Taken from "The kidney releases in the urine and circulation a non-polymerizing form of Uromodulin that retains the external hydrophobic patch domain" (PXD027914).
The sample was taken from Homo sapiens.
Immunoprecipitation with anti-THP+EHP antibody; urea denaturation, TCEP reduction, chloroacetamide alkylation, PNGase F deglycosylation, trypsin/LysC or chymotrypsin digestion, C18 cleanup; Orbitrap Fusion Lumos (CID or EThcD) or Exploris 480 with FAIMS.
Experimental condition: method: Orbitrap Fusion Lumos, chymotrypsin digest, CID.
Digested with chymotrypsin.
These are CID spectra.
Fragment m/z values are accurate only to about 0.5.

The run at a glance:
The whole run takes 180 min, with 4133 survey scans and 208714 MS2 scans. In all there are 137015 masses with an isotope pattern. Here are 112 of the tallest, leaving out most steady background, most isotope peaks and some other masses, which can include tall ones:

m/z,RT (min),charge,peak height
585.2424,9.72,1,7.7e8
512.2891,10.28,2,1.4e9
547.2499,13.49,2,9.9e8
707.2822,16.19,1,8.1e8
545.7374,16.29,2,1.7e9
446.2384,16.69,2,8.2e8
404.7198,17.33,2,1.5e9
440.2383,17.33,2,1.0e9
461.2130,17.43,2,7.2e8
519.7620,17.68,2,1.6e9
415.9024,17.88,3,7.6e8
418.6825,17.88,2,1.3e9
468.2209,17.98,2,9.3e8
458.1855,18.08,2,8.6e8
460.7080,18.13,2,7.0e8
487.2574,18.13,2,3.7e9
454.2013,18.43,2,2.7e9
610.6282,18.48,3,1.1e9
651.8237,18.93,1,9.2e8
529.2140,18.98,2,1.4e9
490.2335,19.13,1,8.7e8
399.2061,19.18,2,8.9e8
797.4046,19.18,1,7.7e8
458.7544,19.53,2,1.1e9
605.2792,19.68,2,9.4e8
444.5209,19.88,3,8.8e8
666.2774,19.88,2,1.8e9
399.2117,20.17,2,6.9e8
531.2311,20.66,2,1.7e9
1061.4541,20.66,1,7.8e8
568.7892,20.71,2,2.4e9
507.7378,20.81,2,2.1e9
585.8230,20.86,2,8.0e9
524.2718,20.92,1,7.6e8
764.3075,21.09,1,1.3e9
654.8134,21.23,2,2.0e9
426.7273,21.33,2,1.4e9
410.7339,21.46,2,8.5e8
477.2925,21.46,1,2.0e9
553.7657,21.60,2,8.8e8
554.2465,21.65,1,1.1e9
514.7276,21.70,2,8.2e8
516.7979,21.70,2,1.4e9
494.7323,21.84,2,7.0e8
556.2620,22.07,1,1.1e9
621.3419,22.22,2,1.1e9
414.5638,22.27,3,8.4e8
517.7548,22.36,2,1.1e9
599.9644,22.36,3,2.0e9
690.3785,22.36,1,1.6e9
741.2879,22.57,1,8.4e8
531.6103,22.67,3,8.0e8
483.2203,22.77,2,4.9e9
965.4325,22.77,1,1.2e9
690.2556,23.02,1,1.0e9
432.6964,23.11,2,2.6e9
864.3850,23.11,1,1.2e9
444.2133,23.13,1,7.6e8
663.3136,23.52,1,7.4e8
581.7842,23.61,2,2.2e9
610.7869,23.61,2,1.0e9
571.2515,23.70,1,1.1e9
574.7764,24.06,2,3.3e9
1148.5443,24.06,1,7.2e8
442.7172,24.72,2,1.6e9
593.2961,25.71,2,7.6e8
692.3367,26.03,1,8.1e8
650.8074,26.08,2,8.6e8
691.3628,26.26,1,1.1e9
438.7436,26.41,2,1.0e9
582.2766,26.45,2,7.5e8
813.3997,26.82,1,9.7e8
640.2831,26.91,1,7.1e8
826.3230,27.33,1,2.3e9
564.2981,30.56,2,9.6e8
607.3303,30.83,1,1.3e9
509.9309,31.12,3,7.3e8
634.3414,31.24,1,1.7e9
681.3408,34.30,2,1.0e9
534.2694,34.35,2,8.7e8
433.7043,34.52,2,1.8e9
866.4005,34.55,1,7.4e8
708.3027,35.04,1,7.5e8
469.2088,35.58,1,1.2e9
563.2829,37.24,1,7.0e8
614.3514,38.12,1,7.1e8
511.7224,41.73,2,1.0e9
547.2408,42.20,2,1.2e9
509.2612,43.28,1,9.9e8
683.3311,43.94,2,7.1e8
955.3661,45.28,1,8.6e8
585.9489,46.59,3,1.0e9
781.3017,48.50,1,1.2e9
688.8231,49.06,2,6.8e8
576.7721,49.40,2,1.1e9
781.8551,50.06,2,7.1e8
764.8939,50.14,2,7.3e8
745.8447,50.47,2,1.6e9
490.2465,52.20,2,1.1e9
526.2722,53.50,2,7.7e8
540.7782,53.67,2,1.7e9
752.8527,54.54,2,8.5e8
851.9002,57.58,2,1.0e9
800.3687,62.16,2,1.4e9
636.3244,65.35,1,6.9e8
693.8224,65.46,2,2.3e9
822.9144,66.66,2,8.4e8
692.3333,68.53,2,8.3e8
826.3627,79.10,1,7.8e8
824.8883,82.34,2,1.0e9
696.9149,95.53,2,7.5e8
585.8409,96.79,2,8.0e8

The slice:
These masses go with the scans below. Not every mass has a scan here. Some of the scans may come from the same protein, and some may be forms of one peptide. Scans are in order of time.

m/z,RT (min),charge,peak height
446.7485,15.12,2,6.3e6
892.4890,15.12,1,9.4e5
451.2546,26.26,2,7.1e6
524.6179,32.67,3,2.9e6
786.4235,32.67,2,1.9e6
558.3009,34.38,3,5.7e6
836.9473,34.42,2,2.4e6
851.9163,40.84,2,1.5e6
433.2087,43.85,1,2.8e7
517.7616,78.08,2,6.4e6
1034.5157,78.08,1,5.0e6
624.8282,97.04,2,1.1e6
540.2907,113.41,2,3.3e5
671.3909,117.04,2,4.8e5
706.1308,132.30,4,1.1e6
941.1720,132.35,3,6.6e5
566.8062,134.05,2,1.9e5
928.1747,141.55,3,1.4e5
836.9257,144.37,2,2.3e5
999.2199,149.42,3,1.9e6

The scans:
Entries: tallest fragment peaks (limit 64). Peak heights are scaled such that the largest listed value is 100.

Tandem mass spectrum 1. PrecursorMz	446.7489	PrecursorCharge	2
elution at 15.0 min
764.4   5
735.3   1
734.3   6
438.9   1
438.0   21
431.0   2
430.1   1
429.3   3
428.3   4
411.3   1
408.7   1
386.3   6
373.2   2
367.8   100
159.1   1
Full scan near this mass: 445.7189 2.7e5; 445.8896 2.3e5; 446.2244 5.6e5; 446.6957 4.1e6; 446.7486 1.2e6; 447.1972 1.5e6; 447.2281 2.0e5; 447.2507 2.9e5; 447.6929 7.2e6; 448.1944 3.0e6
Match: ASIRPSVY
ID confidence: 0.85
Labelled peaks:
367.8 → y6²⁺
438.0 → parent-H2O²⁺
734.3 → y6
428.3 → b4
159.1 → b2
735.3 → y6+i

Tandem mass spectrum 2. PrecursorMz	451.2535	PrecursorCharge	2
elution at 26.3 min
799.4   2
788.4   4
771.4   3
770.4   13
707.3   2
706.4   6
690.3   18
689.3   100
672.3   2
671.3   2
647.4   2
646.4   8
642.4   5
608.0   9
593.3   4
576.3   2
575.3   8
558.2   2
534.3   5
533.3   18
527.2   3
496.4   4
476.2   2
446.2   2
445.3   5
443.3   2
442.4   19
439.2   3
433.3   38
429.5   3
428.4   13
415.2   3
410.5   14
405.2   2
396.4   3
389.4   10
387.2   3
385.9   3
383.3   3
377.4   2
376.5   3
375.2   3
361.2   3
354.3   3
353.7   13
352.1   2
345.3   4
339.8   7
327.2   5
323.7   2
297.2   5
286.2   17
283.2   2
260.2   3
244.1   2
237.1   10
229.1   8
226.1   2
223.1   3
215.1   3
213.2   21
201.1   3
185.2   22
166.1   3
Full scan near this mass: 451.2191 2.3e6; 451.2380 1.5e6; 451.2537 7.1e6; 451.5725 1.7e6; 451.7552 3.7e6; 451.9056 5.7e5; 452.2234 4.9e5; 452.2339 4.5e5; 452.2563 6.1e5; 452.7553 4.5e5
Match: LVNEADKL
ID confidence: 0.99
Source protein: Aminopeptidase N (ANPEP, P15144)
Labelled peaks:
689.3 → y6
185.2 → a2
213.2 → b2
442.4 → parent-H2O²⁺
690.3 → y6+i
770.4 → b7
575.3 → y5
642.4 → b6
327.2 → b3
788.4 → y7
345.3 → y6²⁺
375.2 → y3
439.2 → b4-NH3
260.2 → y2
527.2 → b5
576.3 → y5+i

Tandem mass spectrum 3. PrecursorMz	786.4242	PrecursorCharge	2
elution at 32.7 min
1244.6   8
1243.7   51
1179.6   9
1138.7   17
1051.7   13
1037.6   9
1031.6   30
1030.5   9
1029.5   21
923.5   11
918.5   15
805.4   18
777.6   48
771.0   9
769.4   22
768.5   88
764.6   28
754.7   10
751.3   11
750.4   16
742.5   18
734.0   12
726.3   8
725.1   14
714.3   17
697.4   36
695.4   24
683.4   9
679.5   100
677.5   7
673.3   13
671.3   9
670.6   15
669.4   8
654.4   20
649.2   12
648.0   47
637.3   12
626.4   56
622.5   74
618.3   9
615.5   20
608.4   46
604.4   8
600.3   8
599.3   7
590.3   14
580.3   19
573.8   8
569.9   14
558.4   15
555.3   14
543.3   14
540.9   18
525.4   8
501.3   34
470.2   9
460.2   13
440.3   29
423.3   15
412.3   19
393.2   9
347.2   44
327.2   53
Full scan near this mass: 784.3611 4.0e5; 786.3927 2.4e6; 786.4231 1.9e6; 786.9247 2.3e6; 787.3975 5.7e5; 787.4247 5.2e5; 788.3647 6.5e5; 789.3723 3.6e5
Match: TLNPDLIRKQDATS
ID confidence: 0.99
Source protein: Aminopeptidase N (ANPEP, P15144)
Labelled peaks:
679.5 → y12²⁺
622.5 → y11²⁺
1243.7 → y11
777.6 → parent-H2O²⁺
648.0 → b11²⁺
1031.6 → y9
654.4 → b6
805.4 → y7
750.4 → b7-NH3
918.5 → y8
1051.7 → b9
637.3 → b6-NH3
923.5 → b8
393.2 → y4
1179.6 → b10
1244.6 → y11+i
573.8 → y10²⁺

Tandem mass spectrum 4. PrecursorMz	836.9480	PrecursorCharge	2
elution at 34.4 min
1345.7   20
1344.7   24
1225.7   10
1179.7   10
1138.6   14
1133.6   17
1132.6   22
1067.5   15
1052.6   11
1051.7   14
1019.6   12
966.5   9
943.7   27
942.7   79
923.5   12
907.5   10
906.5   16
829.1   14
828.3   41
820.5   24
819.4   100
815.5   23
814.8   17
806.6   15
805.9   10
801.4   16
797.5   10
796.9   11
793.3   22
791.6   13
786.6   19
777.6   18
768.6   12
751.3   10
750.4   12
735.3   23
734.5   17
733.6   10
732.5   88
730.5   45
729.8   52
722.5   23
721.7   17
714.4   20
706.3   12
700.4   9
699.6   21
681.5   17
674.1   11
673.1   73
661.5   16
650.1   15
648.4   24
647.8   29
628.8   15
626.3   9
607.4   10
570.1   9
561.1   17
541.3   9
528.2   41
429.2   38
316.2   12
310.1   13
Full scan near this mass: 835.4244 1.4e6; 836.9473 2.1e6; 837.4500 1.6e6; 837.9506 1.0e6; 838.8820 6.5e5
Against scan 3, the neutral mass is about 101.05 Da heavier. Recurring here: that scan's b8, b9 and b10. Shifted by that mass, divided by the ion's charge: scan 3's y8 to 1019.6 (y9 here), y9 to 1132.6 (y10 here), y11 to 1344.7 (y12 here), y11²⁺ to 673.1 (y12²⁺ here), y12²⁺ to 729.8 (y13²⁺ here).
Match: TLNPDLIRKQDATST
ID confidence: 0.99
Source protein: Aminopeptidase N (ANPEP, P15144)
Labelled peaks:
673.1 → y12²⁺
729.8 → y13²⁺
828.3 → parent-H2O²⁺
1344.7 → y12
1132.6 → y10
1345.7 → y12+i
786.6 → y14²⁺
777.6 → b14²⁺ or y14-H2O²⁺
1133.6 → y10+i
906.5 → y8 or b8-NH3
1051.7 → b9
750.4 → y7 or b7-NH3
923.5 → b8
1019.6 → y9
1052.6 → b9+i
1179.7 → b10
541.3 → b5
626.3 → a6

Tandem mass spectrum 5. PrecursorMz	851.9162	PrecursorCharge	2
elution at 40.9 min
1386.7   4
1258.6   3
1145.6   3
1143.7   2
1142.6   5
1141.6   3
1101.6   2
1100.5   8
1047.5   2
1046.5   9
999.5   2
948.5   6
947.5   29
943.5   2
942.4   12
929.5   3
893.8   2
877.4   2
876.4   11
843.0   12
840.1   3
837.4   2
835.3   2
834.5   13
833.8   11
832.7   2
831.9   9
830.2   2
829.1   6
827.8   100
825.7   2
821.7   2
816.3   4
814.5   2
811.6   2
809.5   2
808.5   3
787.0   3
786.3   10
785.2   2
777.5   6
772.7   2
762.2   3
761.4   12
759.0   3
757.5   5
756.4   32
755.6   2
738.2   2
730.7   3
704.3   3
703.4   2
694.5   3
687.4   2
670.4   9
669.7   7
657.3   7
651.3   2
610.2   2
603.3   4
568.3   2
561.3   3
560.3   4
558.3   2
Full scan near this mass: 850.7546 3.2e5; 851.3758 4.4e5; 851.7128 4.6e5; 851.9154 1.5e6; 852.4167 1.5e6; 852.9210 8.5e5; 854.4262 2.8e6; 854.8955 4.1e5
Match: DAENKVVAN[+0.9840]GTGTQGQL
ID confidence: 0.99
Source protein: Beta-glucuronidase (GUSB, P08236)
Labelled peaks:
756.4 → b7
947.5 → y10
942.4 → b9
843.0 → parent-H2O²⁺
761.4 → y8
876.4 → y9
786.3 → b16²⁺
1046.5 → y11
1100.5 → b11
657.3 → b6
948.5 → y10+i
757.5 → b7+i
603.3 → y6
1386.7 → b14
1145.6 → y12
762.2 → y8+i
929.5 → y10-H2O
704.3 → y7
759.0 → y15²⁺
1258.6 → b13
558.3 → b5
943.5 → b9+i
877.4 → y9+i
687.4 → y7-NH3
1047.5 → y11+i
1101.6 → b11+i
999.5 → b10

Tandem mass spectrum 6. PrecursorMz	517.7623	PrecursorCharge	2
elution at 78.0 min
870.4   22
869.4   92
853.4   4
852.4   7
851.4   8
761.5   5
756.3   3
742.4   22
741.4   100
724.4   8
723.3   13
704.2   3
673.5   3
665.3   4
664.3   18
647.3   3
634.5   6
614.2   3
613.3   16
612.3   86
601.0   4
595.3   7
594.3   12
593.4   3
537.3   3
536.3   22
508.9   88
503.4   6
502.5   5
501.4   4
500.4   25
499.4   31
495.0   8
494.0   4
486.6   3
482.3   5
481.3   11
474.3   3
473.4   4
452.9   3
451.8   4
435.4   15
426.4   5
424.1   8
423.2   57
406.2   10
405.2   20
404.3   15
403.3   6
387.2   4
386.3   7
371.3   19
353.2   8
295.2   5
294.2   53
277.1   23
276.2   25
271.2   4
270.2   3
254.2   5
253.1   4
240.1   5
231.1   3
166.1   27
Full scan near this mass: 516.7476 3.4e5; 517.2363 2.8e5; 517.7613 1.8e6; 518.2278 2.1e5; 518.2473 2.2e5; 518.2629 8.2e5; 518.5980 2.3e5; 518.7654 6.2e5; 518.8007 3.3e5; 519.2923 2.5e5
Match: ELQQLEQF
ID confidence: 0.98
Source protein: Aminopeptidase N (ANPEP, P15144)
Labelled peaks:
741.4 → b6
869.4 → b7
508.9 → parent-H2O²⁺
612.3 → b5
423.2 → y3
294.2 → y2
499.4 → b4
166.1 → y1
276.2 → y2-H2O
536.3 → y4
870.4 → b7+i
742.4 → b6+i
405.2 → y3-H2O
371.3 → b3
664.3 → y5
613.3 → b5+i
723.3 → b6-H2O
594.3 → b5-H2O
481.3 → b4-H2O
353.2 → b3-H2O
424.1 → y3+i
851.4 → b7-H2O
665.3 → y5+i
537.3 → y4+i
647.3 → y5-NH3

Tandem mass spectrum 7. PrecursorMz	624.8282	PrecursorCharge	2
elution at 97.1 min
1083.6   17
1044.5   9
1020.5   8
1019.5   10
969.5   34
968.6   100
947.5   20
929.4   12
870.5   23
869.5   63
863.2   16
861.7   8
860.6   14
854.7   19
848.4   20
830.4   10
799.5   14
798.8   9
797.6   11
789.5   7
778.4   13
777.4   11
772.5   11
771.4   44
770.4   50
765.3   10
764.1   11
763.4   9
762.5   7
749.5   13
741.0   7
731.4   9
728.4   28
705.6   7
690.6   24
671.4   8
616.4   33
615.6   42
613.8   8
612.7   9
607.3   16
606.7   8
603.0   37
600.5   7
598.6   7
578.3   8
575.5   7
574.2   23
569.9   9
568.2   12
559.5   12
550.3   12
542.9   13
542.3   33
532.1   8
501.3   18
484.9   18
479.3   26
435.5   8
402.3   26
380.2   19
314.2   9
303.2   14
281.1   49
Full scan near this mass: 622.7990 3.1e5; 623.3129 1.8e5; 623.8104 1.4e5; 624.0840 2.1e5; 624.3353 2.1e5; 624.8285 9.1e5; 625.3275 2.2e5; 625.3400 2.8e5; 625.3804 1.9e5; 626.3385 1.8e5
Match: DAAGDKLVVVDF
ID confidence: 0.95
Source protein: Thioredoxin (TXN, P10599)
Labelled peaks:
968.6 → b10
869.5 → b9
770.4 → b8
281.1 → y2
615.6 → parent-H2O²⁺
969.5 → b10+i
542.3 → b11²⁺
479.3 → y4
870.5 → b9+i
380.2 → y3
1083.6 → b11
578.3 → y5
671.4 → b7

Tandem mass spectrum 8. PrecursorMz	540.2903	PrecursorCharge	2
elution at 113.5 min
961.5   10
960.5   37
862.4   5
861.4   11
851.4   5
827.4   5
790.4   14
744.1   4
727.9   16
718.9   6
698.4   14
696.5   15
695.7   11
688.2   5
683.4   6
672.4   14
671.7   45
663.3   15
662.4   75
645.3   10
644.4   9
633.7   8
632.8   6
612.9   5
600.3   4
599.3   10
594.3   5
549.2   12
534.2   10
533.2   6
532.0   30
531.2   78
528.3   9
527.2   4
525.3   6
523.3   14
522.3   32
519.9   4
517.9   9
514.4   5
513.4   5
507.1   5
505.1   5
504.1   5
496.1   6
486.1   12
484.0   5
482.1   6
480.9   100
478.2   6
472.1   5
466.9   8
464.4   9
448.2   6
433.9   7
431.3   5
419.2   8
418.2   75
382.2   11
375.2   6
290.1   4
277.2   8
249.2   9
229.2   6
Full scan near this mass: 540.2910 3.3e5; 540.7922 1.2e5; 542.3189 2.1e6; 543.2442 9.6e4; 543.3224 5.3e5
Match: SFSNLIQAVT
ID confidence: 0.99
Source protein: Aminopeptidase N (ANPEP, P15144)
Labelled peaks:
662.4 → b6
418.2 → y4
960.5 → b9
663.3 → b6+i
790.4 → b7
549.2 → b5
861.4 → b8
961.5 → b9+i
645.3 → b6-NH3
644.4 → y6 or b6-H2O
827.4 → y8-H2O
862.4 → b8+i
290.1 → y3

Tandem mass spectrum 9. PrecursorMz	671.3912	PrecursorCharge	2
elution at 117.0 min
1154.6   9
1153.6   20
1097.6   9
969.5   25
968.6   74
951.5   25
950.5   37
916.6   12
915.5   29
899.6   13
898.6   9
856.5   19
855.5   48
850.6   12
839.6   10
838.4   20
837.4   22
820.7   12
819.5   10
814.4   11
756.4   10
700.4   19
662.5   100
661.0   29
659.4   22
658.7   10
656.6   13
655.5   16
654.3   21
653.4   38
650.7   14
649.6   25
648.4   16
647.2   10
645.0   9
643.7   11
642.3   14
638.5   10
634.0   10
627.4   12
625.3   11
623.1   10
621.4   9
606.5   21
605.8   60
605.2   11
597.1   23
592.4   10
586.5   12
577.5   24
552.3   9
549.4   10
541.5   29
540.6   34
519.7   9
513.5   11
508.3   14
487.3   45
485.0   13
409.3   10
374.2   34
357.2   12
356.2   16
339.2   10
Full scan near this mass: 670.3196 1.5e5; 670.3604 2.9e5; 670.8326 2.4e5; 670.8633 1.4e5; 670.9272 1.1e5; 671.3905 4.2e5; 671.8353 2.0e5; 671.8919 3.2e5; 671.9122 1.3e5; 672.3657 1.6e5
Match: IISITNNVIGQGL
ID confidence: 0.99
Source protein: Aminopeptidase N (ANPEP, P15144)
Labelled peaks:
662.5 → parent-H2O²⁺
968.6 → b9
855.5 → b8
487.3 → y5
950.5 → b9-H2O
374.2 → y4
915.5 → y9
969.5 → b9+i
837.4 → b8-H2O
1153.6 → b11
856.5 → b8+i
700.4 → y7
356.2 → y4-H2O
642.3 → b6
586.5 → y6
916.6 → y9+i
814.4 → y8
756.4 → b7
409.3 → b4-H2O
1097.6 → y11-H2O
1154.6 → b11+i

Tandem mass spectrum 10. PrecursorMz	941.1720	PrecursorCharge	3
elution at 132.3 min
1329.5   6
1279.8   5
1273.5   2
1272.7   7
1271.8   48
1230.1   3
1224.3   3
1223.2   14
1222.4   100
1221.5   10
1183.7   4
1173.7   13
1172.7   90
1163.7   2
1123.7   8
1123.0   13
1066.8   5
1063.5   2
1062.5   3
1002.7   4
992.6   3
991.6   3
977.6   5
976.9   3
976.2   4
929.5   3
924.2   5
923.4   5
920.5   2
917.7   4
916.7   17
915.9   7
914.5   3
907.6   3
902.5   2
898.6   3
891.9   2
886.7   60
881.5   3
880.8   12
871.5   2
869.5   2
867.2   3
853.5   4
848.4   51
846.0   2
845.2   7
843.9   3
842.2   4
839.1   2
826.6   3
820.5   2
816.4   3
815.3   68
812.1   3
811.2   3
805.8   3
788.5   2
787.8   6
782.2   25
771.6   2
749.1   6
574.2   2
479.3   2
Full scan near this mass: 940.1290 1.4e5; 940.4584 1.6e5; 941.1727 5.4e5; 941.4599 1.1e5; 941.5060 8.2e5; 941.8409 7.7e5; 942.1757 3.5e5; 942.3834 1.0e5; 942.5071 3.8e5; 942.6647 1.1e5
Match: VKQIESKTAFQEALDAAGDKLVVVDF
ID confidence: 0.90
Source protein: Thioredoxin (TXN, P10599)
Labelled peaks:
815.3 → b23³⁺
1123.0 → b21²⁺
880.8 → b16²⁺
1221.5 → b23²⁺
991.6 → y9
914.5 → b8
1062.5 → y10
479.3 → y4

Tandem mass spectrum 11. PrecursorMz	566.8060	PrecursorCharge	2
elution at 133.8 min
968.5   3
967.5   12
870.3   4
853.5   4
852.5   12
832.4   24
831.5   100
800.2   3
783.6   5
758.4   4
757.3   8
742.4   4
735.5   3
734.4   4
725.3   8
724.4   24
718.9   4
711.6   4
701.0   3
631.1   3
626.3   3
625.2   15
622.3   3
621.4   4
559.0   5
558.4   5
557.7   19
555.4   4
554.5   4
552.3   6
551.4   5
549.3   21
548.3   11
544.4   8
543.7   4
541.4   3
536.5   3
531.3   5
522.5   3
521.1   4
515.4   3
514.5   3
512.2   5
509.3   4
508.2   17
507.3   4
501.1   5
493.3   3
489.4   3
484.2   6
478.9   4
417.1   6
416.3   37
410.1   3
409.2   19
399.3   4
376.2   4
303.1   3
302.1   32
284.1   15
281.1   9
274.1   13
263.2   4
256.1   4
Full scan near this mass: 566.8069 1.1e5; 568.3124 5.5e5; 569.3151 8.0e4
Match: DWPLLVKDF
ID confidence: 0.99
Source protein: Beta-glucuronidase (GUSB, P08236)
Labelled peaks:
831.5 → y7
416.3 → y7²⁺
302.1 → b2
832.4 → y7+i
724.4 → b6
557.7 → parent-H2O²⁺
409.2 → y3
508.2 → y4
284.1 → b2-H2O
625.2 → b5
274.1 → a2
967.5 → b8
852.5 → b7
281.1 → y2
725.3 → b6+i
512.2 → b4
263.2 → y2-H2O
853.5 → b7+i
621.4 → y5
399.3 → b3
734.4 → y6
626.3 → b5+i
968.5 → b8+i
410.1 → y3+i

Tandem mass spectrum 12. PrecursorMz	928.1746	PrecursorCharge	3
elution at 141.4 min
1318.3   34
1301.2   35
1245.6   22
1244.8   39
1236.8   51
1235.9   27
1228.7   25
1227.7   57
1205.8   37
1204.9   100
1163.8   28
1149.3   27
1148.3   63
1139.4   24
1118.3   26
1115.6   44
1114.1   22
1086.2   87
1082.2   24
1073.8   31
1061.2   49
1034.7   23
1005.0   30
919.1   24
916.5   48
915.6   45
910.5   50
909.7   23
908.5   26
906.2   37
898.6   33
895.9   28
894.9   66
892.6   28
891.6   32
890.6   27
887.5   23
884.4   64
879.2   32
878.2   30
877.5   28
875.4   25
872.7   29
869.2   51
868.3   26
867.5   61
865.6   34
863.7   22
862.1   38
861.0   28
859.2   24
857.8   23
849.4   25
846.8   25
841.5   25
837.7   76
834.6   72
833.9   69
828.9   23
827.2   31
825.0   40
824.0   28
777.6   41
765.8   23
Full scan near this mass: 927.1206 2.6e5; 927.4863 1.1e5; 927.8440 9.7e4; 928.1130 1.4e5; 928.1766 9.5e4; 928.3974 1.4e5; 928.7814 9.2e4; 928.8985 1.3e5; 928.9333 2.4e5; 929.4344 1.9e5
Match: NPDLIRKQDATSTIISITNNVIGQGL via the M+1 peak
ID confidence: 0.60
Other candidates: NPDLIRKQDATSTIISITN[+0.9840]NVIGQGL, 0.15; NPDLIRKQDATSTIISITNN[+0.9840]VIGQGL, 0.10
The 1 Da shift has two readings: isotope or deamidation.
Source protein: Aminopeptidase N (ANPEP, P15144)
Labelled peaks under the best match:
1204.9 → b22²⁺
837.7 → b7
833.9 → b15²⁺
1148.3 → b21²⁺
915.6 → y9
1115.6 → y11
777.6 → b14²⁺
877.5 → b16²⁺
1139.4 → b21-H2O²⁺
857.8 → y24³⁺

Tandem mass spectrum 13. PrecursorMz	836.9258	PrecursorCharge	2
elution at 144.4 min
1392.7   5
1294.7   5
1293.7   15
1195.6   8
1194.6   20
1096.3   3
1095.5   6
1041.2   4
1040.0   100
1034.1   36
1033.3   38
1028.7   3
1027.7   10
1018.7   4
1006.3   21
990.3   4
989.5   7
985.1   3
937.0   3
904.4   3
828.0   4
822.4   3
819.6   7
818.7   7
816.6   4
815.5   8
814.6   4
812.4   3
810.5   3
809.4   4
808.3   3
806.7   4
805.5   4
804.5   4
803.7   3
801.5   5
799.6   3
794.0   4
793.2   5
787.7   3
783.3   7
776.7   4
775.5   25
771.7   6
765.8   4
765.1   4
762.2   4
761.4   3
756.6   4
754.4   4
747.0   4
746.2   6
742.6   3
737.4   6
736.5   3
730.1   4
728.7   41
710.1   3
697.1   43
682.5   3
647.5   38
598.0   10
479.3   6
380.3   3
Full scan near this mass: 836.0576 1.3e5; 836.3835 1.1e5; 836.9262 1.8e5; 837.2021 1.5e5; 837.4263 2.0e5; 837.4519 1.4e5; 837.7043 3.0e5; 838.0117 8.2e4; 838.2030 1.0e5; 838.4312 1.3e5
Against scan 7, this peptide measures about 424.20 Da heavier. Recurring here: scan 7's y4. Moved by the same mass: scan 7's b7 to 1095.5 (b11 here), b8 to 1194.6 (b12 here), b9 to 1293.7 (b13 here), b10 to 1392.7 (b14 here).
Match: [-17.0265]-QEALDAAGDKLVVVDF
ID confidence: 0.90
Source protein: Thioredoxin (TXN, P10599)
Labelled peaks:
697.1 → b14²⁺
647.5 → b13²⁺
1194.6 → b12
1293.7 → b13
598.0 → b12²⁺
1195.6 → b12+i
819.6 → y7
1095.5 → b11
479.3 → y4
1392.7 → b14
801.5 → y7-H2O
1294.7 → b13+i
828.0 → parent-H2O²⁺
1096.3 → b11+i

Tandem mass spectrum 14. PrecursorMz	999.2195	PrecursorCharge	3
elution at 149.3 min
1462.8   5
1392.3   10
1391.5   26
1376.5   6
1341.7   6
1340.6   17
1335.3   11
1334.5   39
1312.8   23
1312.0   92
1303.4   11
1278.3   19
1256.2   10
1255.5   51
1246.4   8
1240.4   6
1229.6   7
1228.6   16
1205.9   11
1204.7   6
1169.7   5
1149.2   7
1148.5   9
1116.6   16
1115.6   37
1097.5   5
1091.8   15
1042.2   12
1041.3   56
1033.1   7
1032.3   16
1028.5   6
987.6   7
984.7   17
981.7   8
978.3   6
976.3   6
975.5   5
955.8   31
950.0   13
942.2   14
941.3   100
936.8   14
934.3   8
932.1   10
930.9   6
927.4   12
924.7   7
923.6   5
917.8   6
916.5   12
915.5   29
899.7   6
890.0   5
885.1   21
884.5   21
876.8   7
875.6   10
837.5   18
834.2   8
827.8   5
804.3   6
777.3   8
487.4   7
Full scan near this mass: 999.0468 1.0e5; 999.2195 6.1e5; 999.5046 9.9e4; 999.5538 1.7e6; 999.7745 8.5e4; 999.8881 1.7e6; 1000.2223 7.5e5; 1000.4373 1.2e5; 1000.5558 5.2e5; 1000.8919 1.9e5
Against scan 4, this peptide measures about 1322.76 Da heavier. Shared peaks include scan 4's b8. Shifted by that mass, divided by the ion's charge: that scan's y12²⁺ to 1334.5 (y25²⁺ here), y13²⁺ to 1391.5 (y26²⁺ here).
Match: TLNPDLIRKQDATSTIISITNNVIGQGL
ID confidence: 0.99
Source protein: Aminopeptidase N (ANPEP, P15144)
Labelled peaks:
941.3 → b17²⁺
1312.0 → b24²⁺
1041.3 → b19²⁺
1255.5 → b23²⁺
1334.5 → y25²⁺
1115.6 → y11
955.8 → b27³⁺
915.5 → y9
1391.5 → y26²⁺
884.5 → b16²⁺
837.5 → b23³⁺
984.7 → b18²⁺
1340.6 → b25²⁺
1228.6 → y12
1032.3 → b19-H2O²⁺
1116.6 → y11+i
1091.8 → b20²⁺
936.8 → b26³⁺
916.5 → y9+i
1205.9 → b22²⁺
875.6 → b16-H2O²⁺
932.1 → b17-H2O²⁺
1148.5 → b21²⁺
777.3 → b14²⁺
1229.6 → y12+i
487.4 → y5
1028.5 → y10
827.8 → b15²⁺
923.6 → b8
1097.5 → y11-H2O
890.0 → y25³⁺

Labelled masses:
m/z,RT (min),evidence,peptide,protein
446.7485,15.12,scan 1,ASIRPSVY,-
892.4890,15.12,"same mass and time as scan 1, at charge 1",ASIRPSVY,-
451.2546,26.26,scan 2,LVNEADKL,ANPEP
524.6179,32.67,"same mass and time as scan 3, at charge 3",TLNPDLIRKQDATS,ANPEP
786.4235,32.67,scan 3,TLNPDLIRKQDATS,ANPEP
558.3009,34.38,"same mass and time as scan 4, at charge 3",TLNPDLIRKQDATST,ANPEP
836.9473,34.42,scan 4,TLNPDLIRKQDATST,ANPEP
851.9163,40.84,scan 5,DAENKVVAN[+0.9840]GTGTQGQL,GUSB
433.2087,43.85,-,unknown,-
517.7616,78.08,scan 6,ELQQLEQF,ANPEP
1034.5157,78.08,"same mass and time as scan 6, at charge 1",ELQQLEQF,ANPEP
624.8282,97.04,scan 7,DAAGDKLVVVDF,TXN
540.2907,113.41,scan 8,SFSNLIQAVT,ANPEP
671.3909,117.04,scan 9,IISITNNVIGQGL,ANPEP
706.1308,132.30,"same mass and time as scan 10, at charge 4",VKQIESKTAFQEALDAAGDKLVVVDF,TXN
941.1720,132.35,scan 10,VKQIESKTAFQEALDAAGDKLVVVDF,TXN
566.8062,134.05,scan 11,DWPLLVKDF,GUSB
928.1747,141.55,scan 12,NPDLIRKQDATSTIISITNNVIGQGL via the M+1 peak (uncertain),ANPEP
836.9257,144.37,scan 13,[-17.0265]-QEALDAAGDKLVVVDF,TXN
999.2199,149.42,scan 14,TLNPDLIRKQDATSTIISITNNVIGQGL,ANPEP

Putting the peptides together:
- Scans 2, 3, 4, 6, 8, 9, 12 and 14: 8 peptides of Aminopeptidase N (ANPEP, P15144). These scans cover residues 821-828, 848-875, 897-906 and 914-921 of its 967 residues.
- Scans 5 and 11: 2 peptides of Beta-glucuronidase (GUSB, P08236). These scans cover residues 264-280 and 362-370 of its 651 residues.
- Scans 7, 10 and 13: 3 peptides of Thioredoxin (TXN, P10599). These scans cover residues 2-27 of its 105 residues.